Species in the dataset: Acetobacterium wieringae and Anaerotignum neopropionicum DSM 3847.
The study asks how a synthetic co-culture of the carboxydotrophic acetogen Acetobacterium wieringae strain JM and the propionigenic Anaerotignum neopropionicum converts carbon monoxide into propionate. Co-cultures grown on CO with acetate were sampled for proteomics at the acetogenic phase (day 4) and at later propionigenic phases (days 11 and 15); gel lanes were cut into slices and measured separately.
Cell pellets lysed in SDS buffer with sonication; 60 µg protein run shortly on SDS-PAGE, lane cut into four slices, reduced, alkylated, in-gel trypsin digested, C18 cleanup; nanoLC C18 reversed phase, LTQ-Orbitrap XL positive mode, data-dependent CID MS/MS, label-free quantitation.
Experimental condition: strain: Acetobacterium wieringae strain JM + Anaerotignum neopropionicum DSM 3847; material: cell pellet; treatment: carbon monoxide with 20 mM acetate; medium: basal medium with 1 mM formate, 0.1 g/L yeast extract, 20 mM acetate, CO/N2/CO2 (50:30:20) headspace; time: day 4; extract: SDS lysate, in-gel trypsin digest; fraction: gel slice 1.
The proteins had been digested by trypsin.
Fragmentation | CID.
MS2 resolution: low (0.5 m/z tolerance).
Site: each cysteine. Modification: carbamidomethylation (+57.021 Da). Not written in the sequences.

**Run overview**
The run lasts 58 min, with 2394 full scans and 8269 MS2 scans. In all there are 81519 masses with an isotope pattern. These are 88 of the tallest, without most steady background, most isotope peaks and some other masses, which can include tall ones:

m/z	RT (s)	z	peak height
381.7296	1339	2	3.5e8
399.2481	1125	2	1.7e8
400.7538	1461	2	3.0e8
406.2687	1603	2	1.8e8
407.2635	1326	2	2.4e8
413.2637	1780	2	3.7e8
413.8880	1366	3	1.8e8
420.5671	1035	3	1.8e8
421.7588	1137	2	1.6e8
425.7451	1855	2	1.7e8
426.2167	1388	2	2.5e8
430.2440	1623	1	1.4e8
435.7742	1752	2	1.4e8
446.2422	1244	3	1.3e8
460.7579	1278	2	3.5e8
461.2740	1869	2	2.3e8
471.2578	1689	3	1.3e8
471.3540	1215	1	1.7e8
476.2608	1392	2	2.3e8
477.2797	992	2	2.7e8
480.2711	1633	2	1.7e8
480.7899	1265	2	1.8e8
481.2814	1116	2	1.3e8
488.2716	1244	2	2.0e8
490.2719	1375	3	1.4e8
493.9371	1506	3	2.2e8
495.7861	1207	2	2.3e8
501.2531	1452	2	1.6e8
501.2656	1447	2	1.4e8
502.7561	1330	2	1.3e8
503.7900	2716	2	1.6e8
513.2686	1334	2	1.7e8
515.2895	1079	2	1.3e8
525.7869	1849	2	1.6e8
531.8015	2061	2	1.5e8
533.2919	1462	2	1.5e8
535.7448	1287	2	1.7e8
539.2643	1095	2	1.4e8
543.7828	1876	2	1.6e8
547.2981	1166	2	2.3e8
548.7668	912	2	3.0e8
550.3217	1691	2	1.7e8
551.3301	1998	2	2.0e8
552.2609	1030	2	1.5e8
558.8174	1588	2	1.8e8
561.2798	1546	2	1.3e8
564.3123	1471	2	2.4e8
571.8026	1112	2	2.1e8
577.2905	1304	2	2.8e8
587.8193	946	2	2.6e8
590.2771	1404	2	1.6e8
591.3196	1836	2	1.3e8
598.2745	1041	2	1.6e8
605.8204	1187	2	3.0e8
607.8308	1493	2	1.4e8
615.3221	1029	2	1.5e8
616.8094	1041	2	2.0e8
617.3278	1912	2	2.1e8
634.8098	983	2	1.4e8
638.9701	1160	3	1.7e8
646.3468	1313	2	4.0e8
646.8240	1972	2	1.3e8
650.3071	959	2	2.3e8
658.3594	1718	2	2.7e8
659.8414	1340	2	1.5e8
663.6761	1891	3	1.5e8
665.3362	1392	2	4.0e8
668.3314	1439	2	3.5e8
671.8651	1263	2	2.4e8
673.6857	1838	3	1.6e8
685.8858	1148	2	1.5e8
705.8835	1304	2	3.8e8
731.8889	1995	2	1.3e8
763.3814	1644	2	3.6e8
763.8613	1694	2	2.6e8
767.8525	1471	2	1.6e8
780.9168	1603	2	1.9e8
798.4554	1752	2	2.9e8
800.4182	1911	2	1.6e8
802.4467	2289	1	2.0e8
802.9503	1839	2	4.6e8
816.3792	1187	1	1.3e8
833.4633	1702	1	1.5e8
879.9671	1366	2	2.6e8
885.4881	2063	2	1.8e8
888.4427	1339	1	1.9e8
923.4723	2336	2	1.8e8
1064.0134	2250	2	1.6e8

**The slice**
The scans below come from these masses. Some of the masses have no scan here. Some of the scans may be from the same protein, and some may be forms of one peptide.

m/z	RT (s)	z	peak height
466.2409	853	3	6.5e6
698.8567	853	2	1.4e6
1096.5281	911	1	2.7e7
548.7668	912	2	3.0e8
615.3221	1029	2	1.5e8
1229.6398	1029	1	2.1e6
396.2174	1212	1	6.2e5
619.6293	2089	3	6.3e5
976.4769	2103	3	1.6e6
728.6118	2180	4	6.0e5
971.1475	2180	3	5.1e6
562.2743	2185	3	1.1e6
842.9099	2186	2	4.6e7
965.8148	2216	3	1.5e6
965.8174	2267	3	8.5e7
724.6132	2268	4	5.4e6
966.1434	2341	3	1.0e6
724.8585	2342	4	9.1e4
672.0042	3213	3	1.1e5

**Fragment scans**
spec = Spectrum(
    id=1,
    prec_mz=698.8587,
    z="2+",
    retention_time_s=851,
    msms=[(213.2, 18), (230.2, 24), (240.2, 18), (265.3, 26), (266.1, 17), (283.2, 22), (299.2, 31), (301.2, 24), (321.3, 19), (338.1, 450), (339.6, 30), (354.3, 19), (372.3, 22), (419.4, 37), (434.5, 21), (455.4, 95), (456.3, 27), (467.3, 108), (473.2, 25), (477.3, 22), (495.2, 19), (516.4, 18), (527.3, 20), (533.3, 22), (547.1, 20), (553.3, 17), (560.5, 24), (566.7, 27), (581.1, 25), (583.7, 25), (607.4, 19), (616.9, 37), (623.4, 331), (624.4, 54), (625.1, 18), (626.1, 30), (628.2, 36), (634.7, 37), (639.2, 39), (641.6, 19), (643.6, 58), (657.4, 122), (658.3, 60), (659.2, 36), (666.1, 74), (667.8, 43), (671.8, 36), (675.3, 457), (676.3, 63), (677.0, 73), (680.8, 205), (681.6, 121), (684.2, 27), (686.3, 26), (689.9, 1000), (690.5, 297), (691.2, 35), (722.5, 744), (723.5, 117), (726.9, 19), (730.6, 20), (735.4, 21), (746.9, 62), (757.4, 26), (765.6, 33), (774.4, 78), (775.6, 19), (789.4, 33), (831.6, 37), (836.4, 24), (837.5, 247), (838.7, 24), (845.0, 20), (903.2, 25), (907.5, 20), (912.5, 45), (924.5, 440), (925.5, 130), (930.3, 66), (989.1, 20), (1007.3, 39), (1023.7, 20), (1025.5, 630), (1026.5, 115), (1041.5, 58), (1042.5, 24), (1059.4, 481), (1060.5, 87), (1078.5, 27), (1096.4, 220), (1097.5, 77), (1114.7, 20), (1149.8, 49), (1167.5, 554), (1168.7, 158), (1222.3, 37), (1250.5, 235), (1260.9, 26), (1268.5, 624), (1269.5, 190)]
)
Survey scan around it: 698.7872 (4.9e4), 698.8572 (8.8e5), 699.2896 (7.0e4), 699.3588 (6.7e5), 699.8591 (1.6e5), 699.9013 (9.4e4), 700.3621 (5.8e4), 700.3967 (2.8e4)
Possible sequences:
1. KTAATSDVGVEYR (prob. 99%)
Annotation: 338.1 = y(2) +YR | 467.3 = y(3) +E | 623.4 = y(5) +GV | 722.5 = y(6) +V | 837.5 = y(7) +D | 924.5 = y(8) +S | 1025.5 = y(9) +T | 1096.4 = y(10) +A | 1167.5 = y(11) +A | 1268.5 = y(12) +T | 230.2 = b(2) +KT | 301.2 = b(3) +A | 372.3 = b(4) +A | 473.2 = b(5) +T | 675.3 = b(7) +SD | 774.4 = b(8) +V | 831.6 = b(9) +G | 930.3 = b(10) +V | 1059.4 = b(11) +E | 1078.5 = y(10)-H2O | 1250.5 = y(12)-H2O | 283.2 = b(3)-H2O | 455.4 = b(5)-H2O | 657.4 = b(7)-H2O | 757.4 = b(8)-NH3 | 912.5 = b(10)-H2O | 1041.5 = b(11)-H2O | 689.9 = precursor-H2O++ | 624.4 = y(5) M+1 | 676.3 = b(7) M+1 | 723.5 = y(6) M+1 | 775.6 = b(8) M+1 | 925.5 = y(8) M+1 | 1026.5 = y(9) M+1 | 1060.5 = b(11) M+1 | 1097.5 = y(10) M+1 | 1168.7 = y(11) M+1 | 1269.5 = y(12) M+1

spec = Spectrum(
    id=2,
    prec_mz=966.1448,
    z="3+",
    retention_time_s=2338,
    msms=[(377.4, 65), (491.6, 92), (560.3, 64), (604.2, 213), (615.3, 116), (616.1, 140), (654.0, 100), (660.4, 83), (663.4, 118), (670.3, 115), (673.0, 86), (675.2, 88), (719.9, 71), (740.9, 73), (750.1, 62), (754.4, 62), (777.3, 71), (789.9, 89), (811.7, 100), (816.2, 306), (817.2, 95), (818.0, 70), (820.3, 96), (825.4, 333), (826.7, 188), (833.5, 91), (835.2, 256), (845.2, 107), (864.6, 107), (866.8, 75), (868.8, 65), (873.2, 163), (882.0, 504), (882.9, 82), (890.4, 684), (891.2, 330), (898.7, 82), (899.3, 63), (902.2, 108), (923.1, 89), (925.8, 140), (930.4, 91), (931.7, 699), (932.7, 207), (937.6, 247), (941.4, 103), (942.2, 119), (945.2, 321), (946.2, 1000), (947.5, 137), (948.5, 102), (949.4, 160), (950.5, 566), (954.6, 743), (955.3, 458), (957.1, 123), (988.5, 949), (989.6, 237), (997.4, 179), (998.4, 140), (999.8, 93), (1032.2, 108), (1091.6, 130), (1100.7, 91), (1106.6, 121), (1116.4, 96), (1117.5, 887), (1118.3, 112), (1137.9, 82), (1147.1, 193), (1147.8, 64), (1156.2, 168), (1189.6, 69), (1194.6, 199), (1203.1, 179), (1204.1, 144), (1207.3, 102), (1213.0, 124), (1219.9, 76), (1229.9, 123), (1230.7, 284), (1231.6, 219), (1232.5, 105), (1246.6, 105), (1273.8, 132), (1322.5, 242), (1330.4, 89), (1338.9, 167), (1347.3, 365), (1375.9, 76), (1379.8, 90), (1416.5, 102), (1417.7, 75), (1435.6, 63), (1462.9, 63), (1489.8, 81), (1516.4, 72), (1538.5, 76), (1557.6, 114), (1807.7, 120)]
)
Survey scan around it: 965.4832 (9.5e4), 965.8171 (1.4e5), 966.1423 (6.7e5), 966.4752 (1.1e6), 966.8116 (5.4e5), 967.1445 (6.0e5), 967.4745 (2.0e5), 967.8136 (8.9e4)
Possible sequences:
1. GHIQNIGNYPLDGTWIQ[+0.9840]GPTELGTEGK (prob. 95%)
Annotation: 931.7 = y(9) | 988.5 = y(10) +G | 1117.5 = y(11) +Q[+0.9840] | 1230.7 = y(12) +I | 616.1 = y(12)++ | 902.2 = y(17)++ | 950.5 = y(18)++ +P | 663.4 = b(6) | 997.4 = b(9) +GNY | 1322.5 = b(12) +PLD | 1379.8 = b(13) +G | 740.9 = b(14)++ +T | 890.4 = b(16)++ +WI | 955.3 = b(17)++ +Q[+0.9840] | 1147.1 = b(21)++ | 1347.3 = b(25)++ | 1375.9 = b(26)++ +G | 1189.6 = b(11)-H2O | 946.2 = b(17)-H2O++ | 1194.6 = b(22)-H2O++ | 1273.8 = b(24)-H2O++ | 604.2 = y(6) or b(11)++ | 1032.2 = y(19)++ or b(19)++ | 932.7 = y(9) M+1 | 989.6 = y(10) M+1 | 998.4 = b(9) M+1 | 1231.6 = y(12) M+1

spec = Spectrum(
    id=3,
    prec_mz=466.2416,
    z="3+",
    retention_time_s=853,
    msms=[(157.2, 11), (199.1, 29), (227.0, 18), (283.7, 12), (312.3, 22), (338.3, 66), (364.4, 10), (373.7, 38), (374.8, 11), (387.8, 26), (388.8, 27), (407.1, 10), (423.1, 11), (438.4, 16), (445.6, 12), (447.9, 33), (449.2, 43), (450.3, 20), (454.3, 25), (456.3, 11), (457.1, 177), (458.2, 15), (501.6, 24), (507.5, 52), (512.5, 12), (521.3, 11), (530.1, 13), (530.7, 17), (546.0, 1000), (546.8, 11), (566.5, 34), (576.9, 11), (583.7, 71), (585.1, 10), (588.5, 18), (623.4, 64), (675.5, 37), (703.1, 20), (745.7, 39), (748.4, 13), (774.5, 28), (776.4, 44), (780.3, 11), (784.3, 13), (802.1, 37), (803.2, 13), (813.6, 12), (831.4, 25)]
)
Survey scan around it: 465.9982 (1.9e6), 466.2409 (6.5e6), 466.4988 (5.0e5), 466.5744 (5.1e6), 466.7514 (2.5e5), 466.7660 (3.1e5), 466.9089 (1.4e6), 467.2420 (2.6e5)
Same neutral mass as scan 1, in a different charge state and at about the same time. Recurring here: scan 1's b(7), b(8), b(9) and y(5).
Possible sequences:
1. KTAATSDVGVEYR (prob. 55%)
Annotation: 566.5 = y(4) | 623.4 = y(5) +G | 312.3 = y(5)++ | 675.5 = b(7) | 774.5 = b(8) +V | 387.8 = b(8)++ | 831.4 = b(9) +G | 449.2 = y(3)-H2O | 457.1 = b(10)-H2O++

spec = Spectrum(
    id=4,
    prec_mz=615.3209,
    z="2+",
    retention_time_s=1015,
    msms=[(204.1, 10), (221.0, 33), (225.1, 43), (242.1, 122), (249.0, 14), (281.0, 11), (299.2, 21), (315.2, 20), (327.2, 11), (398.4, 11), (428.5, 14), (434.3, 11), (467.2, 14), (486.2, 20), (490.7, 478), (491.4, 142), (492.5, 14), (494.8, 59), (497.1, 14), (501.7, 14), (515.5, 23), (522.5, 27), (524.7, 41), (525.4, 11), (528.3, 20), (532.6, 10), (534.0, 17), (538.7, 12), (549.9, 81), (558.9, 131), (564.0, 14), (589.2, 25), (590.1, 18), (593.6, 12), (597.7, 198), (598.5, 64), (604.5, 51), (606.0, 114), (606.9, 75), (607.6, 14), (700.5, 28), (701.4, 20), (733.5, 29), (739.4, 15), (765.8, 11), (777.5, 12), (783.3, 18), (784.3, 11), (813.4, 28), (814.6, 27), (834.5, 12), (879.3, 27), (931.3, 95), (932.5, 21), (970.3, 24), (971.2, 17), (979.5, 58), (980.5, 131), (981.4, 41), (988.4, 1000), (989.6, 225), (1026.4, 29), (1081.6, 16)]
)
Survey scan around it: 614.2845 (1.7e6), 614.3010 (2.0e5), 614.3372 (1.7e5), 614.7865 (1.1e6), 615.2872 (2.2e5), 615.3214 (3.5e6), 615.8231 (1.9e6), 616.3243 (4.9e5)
Possible sequences:
1. IQGPTELGTEGK (prob. 99%)
Annotation: 491.4 = y(5) | 604.5 = y(6) +L | 931.3 = y(9) +PTE | 988.4 = y(10) +G | 494.8 = y(10)++ | 558.9 = y(11)++ +Q | 242.1 = b(2) +IQ | 299.2 = b(3) +G | 1026.4 = b(10) | 970.3 = y(10)-H2O | 549.9 = y(11)-H2O++ | 225.1 = b(2)-NH3 | 879.3 = b(9)-H2O | 492.5 = y(5) M+1 | 971.2 = y(10)-H2O M+1 | 989.6 = y(10) M+1

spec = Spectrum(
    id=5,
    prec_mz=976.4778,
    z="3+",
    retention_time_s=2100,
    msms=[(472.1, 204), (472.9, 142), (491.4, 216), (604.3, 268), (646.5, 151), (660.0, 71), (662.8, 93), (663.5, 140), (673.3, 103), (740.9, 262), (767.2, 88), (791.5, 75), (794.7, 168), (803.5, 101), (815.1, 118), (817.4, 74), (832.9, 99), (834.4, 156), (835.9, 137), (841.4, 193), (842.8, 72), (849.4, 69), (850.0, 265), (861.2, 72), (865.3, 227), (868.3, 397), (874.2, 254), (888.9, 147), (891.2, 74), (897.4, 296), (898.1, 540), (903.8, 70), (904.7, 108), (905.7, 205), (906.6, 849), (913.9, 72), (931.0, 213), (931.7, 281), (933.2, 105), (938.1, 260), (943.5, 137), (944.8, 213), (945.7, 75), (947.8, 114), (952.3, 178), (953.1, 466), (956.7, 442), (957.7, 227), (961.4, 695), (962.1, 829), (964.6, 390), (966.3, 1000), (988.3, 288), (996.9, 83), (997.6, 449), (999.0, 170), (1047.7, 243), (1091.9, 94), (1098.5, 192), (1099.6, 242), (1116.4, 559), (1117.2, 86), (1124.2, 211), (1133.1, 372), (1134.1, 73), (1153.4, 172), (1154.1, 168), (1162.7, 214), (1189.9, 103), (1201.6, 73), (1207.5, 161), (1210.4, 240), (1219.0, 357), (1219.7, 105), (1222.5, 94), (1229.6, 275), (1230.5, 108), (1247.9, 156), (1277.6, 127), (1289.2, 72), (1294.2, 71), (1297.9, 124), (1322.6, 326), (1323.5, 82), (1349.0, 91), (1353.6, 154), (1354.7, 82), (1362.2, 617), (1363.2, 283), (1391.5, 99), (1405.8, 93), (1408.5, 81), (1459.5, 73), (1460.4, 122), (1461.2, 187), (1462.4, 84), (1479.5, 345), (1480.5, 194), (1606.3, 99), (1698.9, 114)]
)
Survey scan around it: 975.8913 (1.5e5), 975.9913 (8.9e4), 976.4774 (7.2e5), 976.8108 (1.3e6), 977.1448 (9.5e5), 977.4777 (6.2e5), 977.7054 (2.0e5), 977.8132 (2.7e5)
Relative to scan 2, the neutral mass is about 31.00 Da heavier. Shared peaks include scan 2's b(6), b(9), b(12), b(14)++ and y(10). Moved by the same mass, divided by the ion's charge: that scan's b(21)++ to 1162.7, b(26)++ to 1391.5, y(18)++ to 966.3.
Possible sequences:
1. GHIQNIGNYPLDGTW[+31.9898]IQGPTELGTEGK (prob. 90%)
Annotation: 604.3 = y(6) | 988.3 = y(10) | 1116.4 = y(11) +Q | 1229.6 = y(12) +I | 803.5 = y(15)++ +GTW[+31.9898] | 861.2 = y(16)++ +D | 966.3 = y(18)++ +PL | 1133.1 = y(21)++ +GNY | 1189.9 = y(22)++ +I | 663.5 = b(6) | 997.6 = b(9) +GNY | 1207.5 = b(11) +PL | 1322.6 = b(12) +D | 740.9 = b(14)++ +GT | 1698.9 = b(15) +W[+31.9898] | 850.0 = b(15)++ | 906.6 = b(16)++ +I | 999.0 = b(18)++ +QG | 1162.7 = b(21)++ +PTE | 1219.0 = b(22)++ +L | 1247.9 = b(23)++ +G | 1297.9 = b(24)++ +T | 1391.5 = b(26)++ +EG | 961.4 = b(17)-H2O++ | 1289.2 = b(24)-H2O++ | 834.4 = y(8) or b(8) | 1047.7 = y(19)++ or b(19)++ | 1117.2 = y(11) M+1 | 1230.5 = y(12) M+1 | 1323.5 = b(12) M+1

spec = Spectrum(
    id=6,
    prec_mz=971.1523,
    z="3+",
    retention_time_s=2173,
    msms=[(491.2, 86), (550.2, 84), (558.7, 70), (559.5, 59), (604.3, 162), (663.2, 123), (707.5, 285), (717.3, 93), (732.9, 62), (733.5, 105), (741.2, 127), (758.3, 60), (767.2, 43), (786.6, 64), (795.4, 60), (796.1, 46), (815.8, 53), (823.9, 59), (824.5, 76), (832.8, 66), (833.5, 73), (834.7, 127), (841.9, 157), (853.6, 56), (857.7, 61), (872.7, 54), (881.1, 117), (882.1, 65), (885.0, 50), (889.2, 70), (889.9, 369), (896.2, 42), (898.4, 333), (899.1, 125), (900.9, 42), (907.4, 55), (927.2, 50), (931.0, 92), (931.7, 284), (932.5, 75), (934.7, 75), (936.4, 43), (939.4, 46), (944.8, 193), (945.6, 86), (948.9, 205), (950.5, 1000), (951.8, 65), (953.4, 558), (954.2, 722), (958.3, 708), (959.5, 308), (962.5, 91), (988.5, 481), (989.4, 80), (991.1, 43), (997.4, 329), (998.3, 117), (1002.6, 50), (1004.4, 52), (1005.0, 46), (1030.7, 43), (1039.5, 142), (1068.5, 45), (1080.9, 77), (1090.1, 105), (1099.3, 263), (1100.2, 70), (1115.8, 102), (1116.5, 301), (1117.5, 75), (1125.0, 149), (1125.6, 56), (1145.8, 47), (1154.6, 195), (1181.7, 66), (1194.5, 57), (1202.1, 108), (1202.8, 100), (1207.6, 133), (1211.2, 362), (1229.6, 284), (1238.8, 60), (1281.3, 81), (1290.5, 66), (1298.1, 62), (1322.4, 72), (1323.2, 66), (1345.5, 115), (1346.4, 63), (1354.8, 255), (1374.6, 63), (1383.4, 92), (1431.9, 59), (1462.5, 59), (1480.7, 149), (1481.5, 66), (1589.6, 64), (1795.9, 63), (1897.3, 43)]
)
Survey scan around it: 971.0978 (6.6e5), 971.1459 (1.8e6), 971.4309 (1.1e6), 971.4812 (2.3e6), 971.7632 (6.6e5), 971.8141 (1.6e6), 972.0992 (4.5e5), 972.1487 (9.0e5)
Against scan 2, this peptide measures about 15.02 Da heavier. Recurring here: scan 2's b(6), b(9), b(14)++ and y(10). Moved by the same mass, divided by the ion's charge: that scan's b(16)++ to 898.4, b(17)++ to 962.5, b(21)++ to 1154.6, b(25)++ to 1354.8, b(26)++ to 1383.4.
Possible sequences:
1. GHIQNIGNYPLDGTW[+15.9949]IQGPTELGTEGK (prob. 90%)
Annotation: 491.2 = y(5) | 604.3 = y(6) +L | 733.5 = y(7) +E | 988.5 = y(10) +GPT | 1116.5 = y(11) +Q | 1229.6 = y(12) +I | 1589.6 = y(15) +GTW[+15.9949] | 795.4 = y(15)++ | 958.3 = y(18)++ +PLD | 1125.0 = y(21)++ +GNY | 1181.7 = y(22)++ +I | 1238.8 = y(23)++ +N | 550.2 = b(5) | 663.2 = b(6) +I | 997.4 = b(9) +GNY | 1207.6 = b(11) +PL | 1480.7 = b(14) +DGT | 741.2 = b(14)++ | 841.9 = b(15)++ +W[+15.9949] | 1795.9 = b(16) +I | 898.4 = b(16)++ | 962.5 = b(17)++ +Q | 991.1 = b(18)++ +G | 1090.1 = b(20)++ +PT | 1154.6 = b(21)++ +E | 1211.2 = b(22)++ +L | 1354.8 = b(25)++ +GTE | 1383.4 = b(26)++ +G | 707.5 = y(13)-H2O++ | 953.4 = b(17)-H2O++ | 1202.1 = b(22)-H2O++ | 1281.3 = b(24)-H2O++ | 889.9 = b(16)-H2O++ or b(16)-NH3++ | 1039.5 = y(19)++ or b(19)++ | 989.4 = y(10) M+1 | 998.3 = b(9) M+1 | 1117.5 = y(11) M+1 | 1481.5 = b(14) M+1

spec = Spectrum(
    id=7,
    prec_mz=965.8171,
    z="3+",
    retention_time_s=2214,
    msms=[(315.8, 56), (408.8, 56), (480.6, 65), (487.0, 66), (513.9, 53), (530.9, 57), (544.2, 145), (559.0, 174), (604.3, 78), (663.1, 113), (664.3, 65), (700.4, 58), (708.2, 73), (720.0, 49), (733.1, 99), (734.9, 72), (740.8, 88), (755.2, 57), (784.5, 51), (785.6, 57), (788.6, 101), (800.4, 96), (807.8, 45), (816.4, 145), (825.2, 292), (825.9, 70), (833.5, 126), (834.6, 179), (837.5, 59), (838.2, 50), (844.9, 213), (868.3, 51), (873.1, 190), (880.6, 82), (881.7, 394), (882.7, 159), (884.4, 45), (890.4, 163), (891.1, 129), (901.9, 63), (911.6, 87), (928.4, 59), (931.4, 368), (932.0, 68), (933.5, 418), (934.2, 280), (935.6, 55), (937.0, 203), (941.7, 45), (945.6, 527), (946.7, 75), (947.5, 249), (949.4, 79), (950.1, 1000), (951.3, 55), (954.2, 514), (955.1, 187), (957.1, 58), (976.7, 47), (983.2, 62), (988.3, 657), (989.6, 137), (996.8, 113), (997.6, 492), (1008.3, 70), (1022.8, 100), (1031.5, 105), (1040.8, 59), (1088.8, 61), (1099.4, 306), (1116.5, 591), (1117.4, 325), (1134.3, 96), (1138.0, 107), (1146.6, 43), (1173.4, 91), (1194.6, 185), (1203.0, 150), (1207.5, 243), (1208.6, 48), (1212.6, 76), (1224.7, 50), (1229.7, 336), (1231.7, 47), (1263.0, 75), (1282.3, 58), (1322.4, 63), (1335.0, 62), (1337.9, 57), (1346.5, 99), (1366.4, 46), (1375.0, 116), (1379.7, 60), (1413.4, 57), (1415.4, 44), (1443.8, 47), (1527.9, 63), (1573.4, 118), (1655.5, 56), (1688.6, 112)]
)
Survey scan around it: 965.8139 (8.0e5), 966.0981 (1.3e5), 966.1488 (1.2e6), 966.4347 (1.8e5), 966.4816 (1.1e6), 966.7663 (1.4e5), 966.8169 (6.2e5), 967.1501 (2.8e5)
Against scan 2, this peptide measures about 0.98 Da lighter. Recurring here: that scan's b(6), b(9), b(13), b(14)++, b(16)++, y(9), y(10) and y(18)++.
Possible sequences:
1. GHIQNIGNYPLDGTWIQGPTELGTEGK (prob. 99%)
Annotation: 931.4 = y(9) | 988.3 = y(10) +G | 1116.5 = y(11) +Q | 559.0 = y(11)++ | 1229.7 = y(12) +I | 1688.6 = y(16) | 844.9 = y(16)++ | 950.1 = y(18)++ +PL | 1088.8 = y(20)++ +NY | 1173.4 = y(22)++ +IG | 663.1 = b(6) | 997.6 = b(9) +GNY | 1207.5 = b(11) +PL | 1379.7 = b(13) +DG | 740.8 = b(14)++ +T | 890.4 = b(16)++ +WI | 954.2 = b(17)++ +Q | 983.2 = b(18)++ +G | 1146.6 = b(21)++ +PTE | 1203.0 = b(22)++ +L | 1231.7 = b(23)++ +G | 1282.3 = b(24)++ +T | 1346.5 = b(25)++ +E | 1375.0 = b(26)++ +G | 1212.6 = y(12)-NH3 | 881.7 = b(16)-H2O++ | 945.6 = b(17)-H2O++ | 816.4 = b(8)-H2O or y(8)-H2O | 1022.8 = b(19)-H2O++ or y(19)-H2O++ | 1031.5 = y(19)++ or b(19)++ | 1138.0 = b(21)-NH3++ or b(21)-H2O++ | 1194.6 = b(22)-NH3++ or b(22)-H2O++ | 1117.4 = y(11) M+1 | 1208.6 = b(11) M+1

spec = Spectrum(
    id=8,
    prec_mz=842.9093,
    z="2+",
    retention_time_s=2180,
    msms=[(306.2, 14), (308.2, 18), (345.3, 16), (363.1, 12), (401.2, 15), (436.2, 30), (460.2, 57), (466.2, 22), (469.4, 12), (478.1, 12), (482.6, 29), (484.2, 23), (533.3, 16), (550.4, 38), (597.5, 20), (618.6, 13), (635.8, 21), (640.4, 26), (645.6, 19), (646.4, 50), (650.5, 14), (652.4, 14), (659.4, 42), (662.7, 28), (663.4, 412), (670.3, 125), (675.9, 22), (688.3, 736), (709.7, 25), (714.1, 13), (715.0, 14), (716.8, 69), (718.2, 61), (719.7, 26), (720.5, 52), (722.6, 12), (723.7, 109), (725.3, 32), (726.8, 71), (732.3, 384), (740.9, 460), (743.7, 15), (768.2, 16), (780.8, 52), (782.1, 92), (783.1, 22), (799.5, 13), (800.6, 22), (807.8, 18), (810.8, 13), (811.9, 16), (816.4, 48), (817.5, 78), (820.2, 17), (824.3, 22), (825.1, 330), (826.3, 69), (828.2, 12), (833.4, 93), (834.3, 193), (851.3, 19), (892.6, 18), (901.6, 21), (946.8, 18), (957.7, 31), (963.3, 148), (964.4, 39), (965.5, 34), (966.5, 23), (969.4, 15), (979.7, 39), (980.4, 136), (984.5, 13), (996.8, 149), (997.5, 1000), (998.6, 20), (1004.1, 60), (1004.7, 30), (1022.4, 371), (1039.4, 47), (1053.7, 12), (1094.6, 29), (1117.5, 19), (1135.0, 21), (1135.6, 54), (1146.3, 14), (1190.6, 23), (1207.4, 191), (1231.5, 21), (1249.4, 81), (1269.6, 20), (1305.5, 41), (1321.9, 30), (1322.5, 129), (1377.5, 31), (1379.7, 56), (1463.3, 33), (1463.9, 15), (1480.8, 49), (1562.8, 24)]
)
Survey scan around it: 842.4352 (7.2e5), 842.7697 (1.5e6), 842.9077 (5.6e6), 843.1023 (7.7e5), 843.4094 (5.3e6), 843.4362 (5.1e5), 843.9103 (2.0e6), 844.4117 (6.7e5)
Against scan 7, the neutral mass is about 1210.63 Da lighter. Recurring here: that scan's b(6), b(9), b(11), b(13) and b(14)++.
Possible sequences:
1. GHIQNIGNYPLDGTW (prob. 99%)
Annotation: 688.3 = y(6) | 1022.4 = y(9) +GNY | 1135.6 = y(10) +I | 1249.4 = y(11) +N | 1377.5 = y(12) +Q | 436.2 = b(4) | 663.4 = b(6) +NI | 720.5 = b(7) +G | 997.5 = b(9) +NY | 1094.6 = b(10) +P | 1207.4 = b(11) +L | 1322.5 = b(12) +D | 1379.7 = b(13) +G | 1480.8 = b(14) +T | 740.9 = b(14)++ | 460.2 = y(4)-H2O | 670.3 = y(6)-H2O | 833.4 = y(7)-H2O | 1231.5 = y(11)-H2O | 646.4 = b(6)-NH3 | 816.4 = b(8)-H2O | 980.4 = b(9)-NH3 | 1190.6 = b(11)-NH3 | 1305.5 = b(12)-NH3 | 998.6 = b(9) M+1

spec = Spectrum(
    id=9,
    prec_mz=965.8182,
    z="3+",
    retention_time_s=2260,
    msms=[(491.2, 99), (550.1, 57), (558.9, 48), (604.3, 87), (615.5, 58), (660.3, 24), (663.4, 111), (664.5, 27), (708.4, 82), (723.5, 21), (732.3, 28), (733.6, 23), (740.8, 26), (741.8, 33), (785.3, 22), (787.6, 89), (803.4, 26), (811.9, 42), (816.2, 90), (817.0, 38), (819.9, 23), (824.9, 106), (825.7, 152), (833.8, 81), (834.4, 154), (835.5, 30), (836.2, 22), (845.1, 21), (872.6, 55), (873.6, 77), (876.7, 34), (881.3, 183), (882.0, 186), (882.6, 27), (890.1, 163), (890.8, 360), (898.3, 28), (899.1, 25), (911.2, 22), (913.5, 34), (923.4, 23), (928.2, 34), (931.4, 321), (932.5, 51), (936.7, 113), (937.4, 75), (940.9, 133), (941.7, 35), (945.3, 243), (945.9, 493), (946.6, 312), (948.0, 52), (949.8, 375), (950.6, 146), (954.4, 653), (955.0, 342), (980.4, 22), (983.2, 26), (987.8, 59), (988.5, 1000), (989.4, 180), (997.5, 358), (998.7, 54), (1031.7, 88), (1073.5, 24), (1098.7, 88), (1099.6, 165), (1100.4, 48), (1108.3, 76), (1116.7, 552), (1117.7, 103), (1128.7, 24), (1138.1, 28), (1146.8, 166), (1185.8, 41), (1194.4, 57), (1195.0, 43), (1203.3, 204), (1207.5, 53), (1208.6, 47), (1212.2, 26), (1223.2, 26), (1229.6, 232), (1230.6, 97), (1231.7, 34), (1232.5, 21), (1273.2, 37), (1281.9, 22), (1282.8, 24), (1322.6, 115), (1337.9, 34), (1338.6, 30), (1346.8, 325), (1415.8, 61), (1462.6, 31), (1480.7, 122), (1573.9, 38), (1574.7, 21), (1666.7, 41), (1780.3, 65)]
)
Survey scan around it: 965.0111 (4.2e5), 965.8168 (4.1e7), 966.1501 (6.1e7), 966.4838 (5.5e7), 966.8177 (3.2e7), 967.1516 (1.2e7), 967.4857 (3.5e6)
Same precursor as scan 7. Recurring here: scan 7's b(22)++, b(25)++, y(9), y(10), y(11), y(12), y(16)++ and y(18)++.
Possible sequences:
1. GHIQNIGNYPLDGTWIQGPTELGTEGK (prob. 99%)
Annotation: 491.2 = y(5) | 604.3 = y(6) +L | 931.4 = y(9) +PTE | 988.5 = y(10) +G | 1116.7 = y(11) +Q | 1229.6 = y(12) +I | 1415.8 = y(13) +W | 708.4 = y(13)++ | 1573.9 = y(15) +GT | 787.6 = y(15)++ | 845.1 = y(16)++ +D | 949.8 = y(18)++ +PL | 663.4 = b(6) | 997.5 = b(9) +GNY | 1207.5 = b(11) +PL | 1322.6 = b(12) +D | 1480.7 = b(14) +GT | 740.8 = b(14)++ | 1666.7 = b(15) +W | 833.8 = b(15)++ | 890.8 = b(16)++ +I | 954.4 = b(17)++ +Q | 1146.8 = b(21)++ | 1203.3 = b(22)++ +L | 1346.8 = b(25)++ +GTE | 913.5 = y(9)-H2O | 1099.6 = y(11)-NH3 | 980.4 = b(9)-NH3 | 824.9 = b(15)-H2O++ | 881.3 = b(16)-H2O++ | 834.4 = y(8) or b(8) | 940.9 = y(18)-H2O++ or y(26)-H2O+++ | 945.9 = b(17)-H2O++ or b(17)-NH3++ | 1031.7 = y(19)++ or b(19)++ | 664.5 = b(6) M+1 | 932.5 = y(9) M+1 | 989.4 = y(10) M+1 | 998.7 = b(9) M+1 | 1117.7 = y(11) M+1 | 1208.6 = b(11) M+1

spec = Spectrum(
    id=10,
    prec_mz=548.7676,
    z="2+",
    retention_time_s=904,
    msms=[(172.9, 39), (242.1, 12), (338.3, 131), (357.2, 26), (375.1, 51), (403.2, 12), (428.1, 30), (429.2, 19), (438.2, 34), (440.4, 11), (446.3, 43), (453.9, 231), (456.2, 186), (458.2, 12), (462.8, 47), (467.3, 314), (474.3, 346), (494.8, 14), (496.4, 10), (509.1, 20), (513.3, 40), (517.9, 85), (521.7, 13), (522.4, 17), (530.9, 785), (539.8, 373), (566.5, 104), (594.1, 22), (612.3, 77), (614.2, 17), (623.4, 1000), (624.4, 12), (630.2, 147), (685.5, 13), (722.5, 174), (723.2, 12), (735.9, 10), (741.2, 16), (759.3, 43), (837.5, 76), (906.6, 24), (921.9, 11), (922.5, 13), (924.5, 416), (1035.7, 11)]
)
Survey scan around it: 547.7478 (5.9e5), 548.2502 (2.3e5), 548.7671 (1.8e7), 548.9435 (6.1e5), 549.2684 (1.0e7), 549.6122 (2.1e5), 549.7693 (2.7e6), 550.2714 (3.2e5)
Against scan 1, the neutral mass is about 300.18 Da lighter. Shared peaks include that scan's y(2), y(3), y(5), y(6), y(7) and y(8). Shifted by that mass: scan 1's b(5) to 172.9 (b(2) here), b(7) to 375.1 (b(4) here), b(8) to 474.3 (b(5) here), b(10) to 630.2 (b(7) here), b(11) to 759.3 (b(8) here).
Possible sequences:
1. ATSDVGVEYR (prob. 99%)
Annotation: 338.3 = y(2) +YR | 467.3 = y(3) +E | 566.5 = y(4) +V | 623.4 = y(5) +G | 722.5 = y(6) +V | 837.5 = y(7) +D | 924.5 = y(8) +S | 462.8 = y(8)++ | 172.9 = b(2) +AT | 375.1 = b(4) +SD | 474.3 = b(5) +V | 630.2 = b(7) +GV | 759.3 = b(8) +E | 906.6 = y(8)-H2O | 453.9 = y(8)-H2O++ | 357.2 = b(4)-H2O | 456.2 = b(5)-H2O | 612.3 = b(7)-H2O | 446.3 = a(5) | 539.8 = precursor-H2O++ | 624.4 = y(5) M+1

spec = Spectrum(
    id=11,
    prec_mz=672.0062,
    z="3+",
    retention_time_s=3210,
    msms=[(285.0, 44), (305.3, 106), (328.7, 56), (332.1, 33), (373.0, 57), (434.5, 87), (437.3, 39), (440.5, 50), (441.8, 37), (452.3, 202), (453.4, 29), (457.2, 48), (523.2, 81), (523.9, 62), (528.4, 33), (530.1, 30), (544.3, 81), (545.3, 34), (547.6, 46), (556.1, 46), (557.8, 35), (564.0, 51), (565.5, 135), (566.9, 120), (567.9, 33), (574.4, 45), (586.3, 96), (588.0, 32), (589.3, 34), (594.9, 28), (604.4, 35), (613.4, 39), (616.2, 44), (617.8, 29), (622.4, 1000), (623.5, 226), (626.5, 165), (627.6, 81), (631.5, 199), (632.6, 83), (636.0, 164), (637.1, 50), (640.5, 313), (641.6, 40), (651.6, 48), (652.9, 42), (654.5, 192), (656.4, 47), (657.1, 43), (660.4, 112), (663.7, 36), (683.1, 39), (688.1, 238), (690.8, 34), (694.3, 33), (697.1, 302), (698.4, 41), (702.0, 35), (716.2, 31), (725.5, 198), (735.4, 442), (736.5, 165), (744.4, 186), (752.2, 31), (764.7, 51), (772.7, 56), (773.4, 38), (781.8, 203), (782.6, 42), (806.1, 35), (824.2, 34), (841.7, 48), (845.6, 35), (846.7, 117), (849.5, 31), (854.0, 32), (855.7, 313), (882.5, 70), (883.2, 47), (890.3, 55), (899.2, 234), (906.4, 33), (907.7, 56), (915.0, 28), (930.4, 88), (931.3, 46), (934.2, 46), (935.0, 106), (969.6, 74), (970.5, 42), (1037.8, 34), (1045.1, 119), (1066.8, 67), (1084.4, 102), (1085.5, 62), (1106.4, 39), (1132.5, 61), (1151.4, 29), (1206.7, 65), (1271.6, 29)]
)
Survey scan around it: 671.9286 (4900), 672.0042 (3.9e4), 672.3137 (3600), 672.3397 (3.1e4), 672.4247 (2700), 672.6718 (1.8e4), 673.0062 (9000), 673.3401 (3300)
Possible sequences:
1. AEKEQSAWDSFLGLFSAK (prob. 99%)
Annotation: 305.3 = y(3) +SAK | 452.3 = y(4) +F | 565.5 = y(5) +L | 622.4 = y(6) +G | 735.4 = y(7) +L | 882.5 = y(8) +F | 969.6 = y(9) +S | 1084.4 = y(10) +D | 636.0 = y(11)++ +W | 586.3 = b(5) | 744.4 = b(7) +SA | 930.4 = b(8) +W | 523.2 = b(9)++ +D | 1132.5 = b(10) +S | 566.9 = b(10)++ | 640.5 = b(11)++ +F | 697.1 = b(12)++ +L | 725.5 = b(13)++ +G | 781.8 = b(14)++ +L | 855.7 = b(15)++ +F | 899.2 = b(16)++ +S | 604.4 = y(6)-H2O | 631.5 = b(11)-H2O++ | 688.1 = b(12)-H2O++ | 453.4 = y(4) M+1 | 623.5 = y(6) M+1 | 736.5 = y(7) M+1 | 931.3 = b(8) M+1 | 970.5 = y(9) M+1 | 1085.5 = y(10) M+1

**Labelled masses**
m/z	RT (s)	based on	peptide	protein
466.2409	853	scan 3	KTAATSDVGVEYR (uncertain)	Clostridial hydrophobic W (A0A5D0WNU2), if the peptide is right
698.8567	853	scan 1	KTAATSDVGVEYR	Clostridial hydrophobic W (A0A5D0WNU2)
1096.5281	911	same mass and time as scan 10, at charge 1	ATSDVGVEYR	Clostridial hydrophobic W (A0A5D0WNU2)
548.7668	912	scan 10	ATSDVGVEYR	Clostridial hydrophobic W (A0A5D0WNU2)
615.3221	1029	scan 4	IQGPTELGTEGK	Clostridial hydrophobic W (A0A5D0WNU2)
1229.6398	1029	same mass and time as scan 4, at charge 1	IQGPTELGTEGK	Clostridial hydrophobic W (A0A5D0WNU2)
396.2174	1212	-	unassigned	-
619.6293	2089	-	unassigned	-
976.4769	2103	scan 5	GHIQNIGNYPLDGTW[+31.9898]IQGPTELGTEGK	Clostridial hydrophobic W (A0A5D0WNU2)
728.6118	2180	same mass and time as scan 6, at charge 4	GHIQNIGNYPLDGTW[+15.9949]IQGPTELGTEGK	Clostridial hydrophobic W (A0A5D0WNU2)
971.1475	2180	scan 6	GHIQNIGNYPLDGTW[+15.9949]IQGPTELGTEGK	Clostridial hydrophobic W (A0A5D0WNU2)
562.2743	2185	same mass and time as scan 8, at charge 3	GHIQNIGNYPLDGTW	Clostridial hydrophobic W (A0A5D0WNU2)
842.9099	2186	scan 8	GHIQNIGNYPLDGTW	Clostridial hydrophobic W (A0A5D0WNU2)
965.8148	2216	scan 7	GHIQNIGNYPLDGTWIQGPTELGTEGK	Clostridial hydrophobic W (A0A5D0WNU2)
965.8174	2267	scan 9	GHIQNIGNYPLDGTWIQGPTELGTEGK	Clostridial hydrophobic W (A0A5D0WNU2)
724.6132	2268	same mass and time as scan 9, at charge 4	GHIQNIGNYPLDGTWIQGPTELGTEGK	Clostridial hydrophobic W (A0A5D0WNU2)
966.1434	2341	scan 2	GHIQNIGNYPLDGTWIQ[+0.9840]GPTELGTEGK	Clostridial hydrophobic W (A0A5D0WNU2)
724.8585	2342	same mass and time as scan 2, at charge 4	GHIQNIGNYPLDGTWIQ[+0.9840]GPTELGTEGK	Clostridial hydrophobic W (A0A5D0WNU2)
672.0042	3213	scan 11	AEKEQSAWDSFLGLFSAK	Clostridial hydrophobic W (A0A5D0WNU2)

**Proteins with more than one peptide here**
- Scans 1, 2, 4, 5, 6, 7, 8, 9, 10 and 11: 6 peptides of Clostridial hydrophobic W (FXB42_07820, A0A5D0WNU2). These scans cover residues 26-82 of its 1113 residues. Scan 3 may belong here too.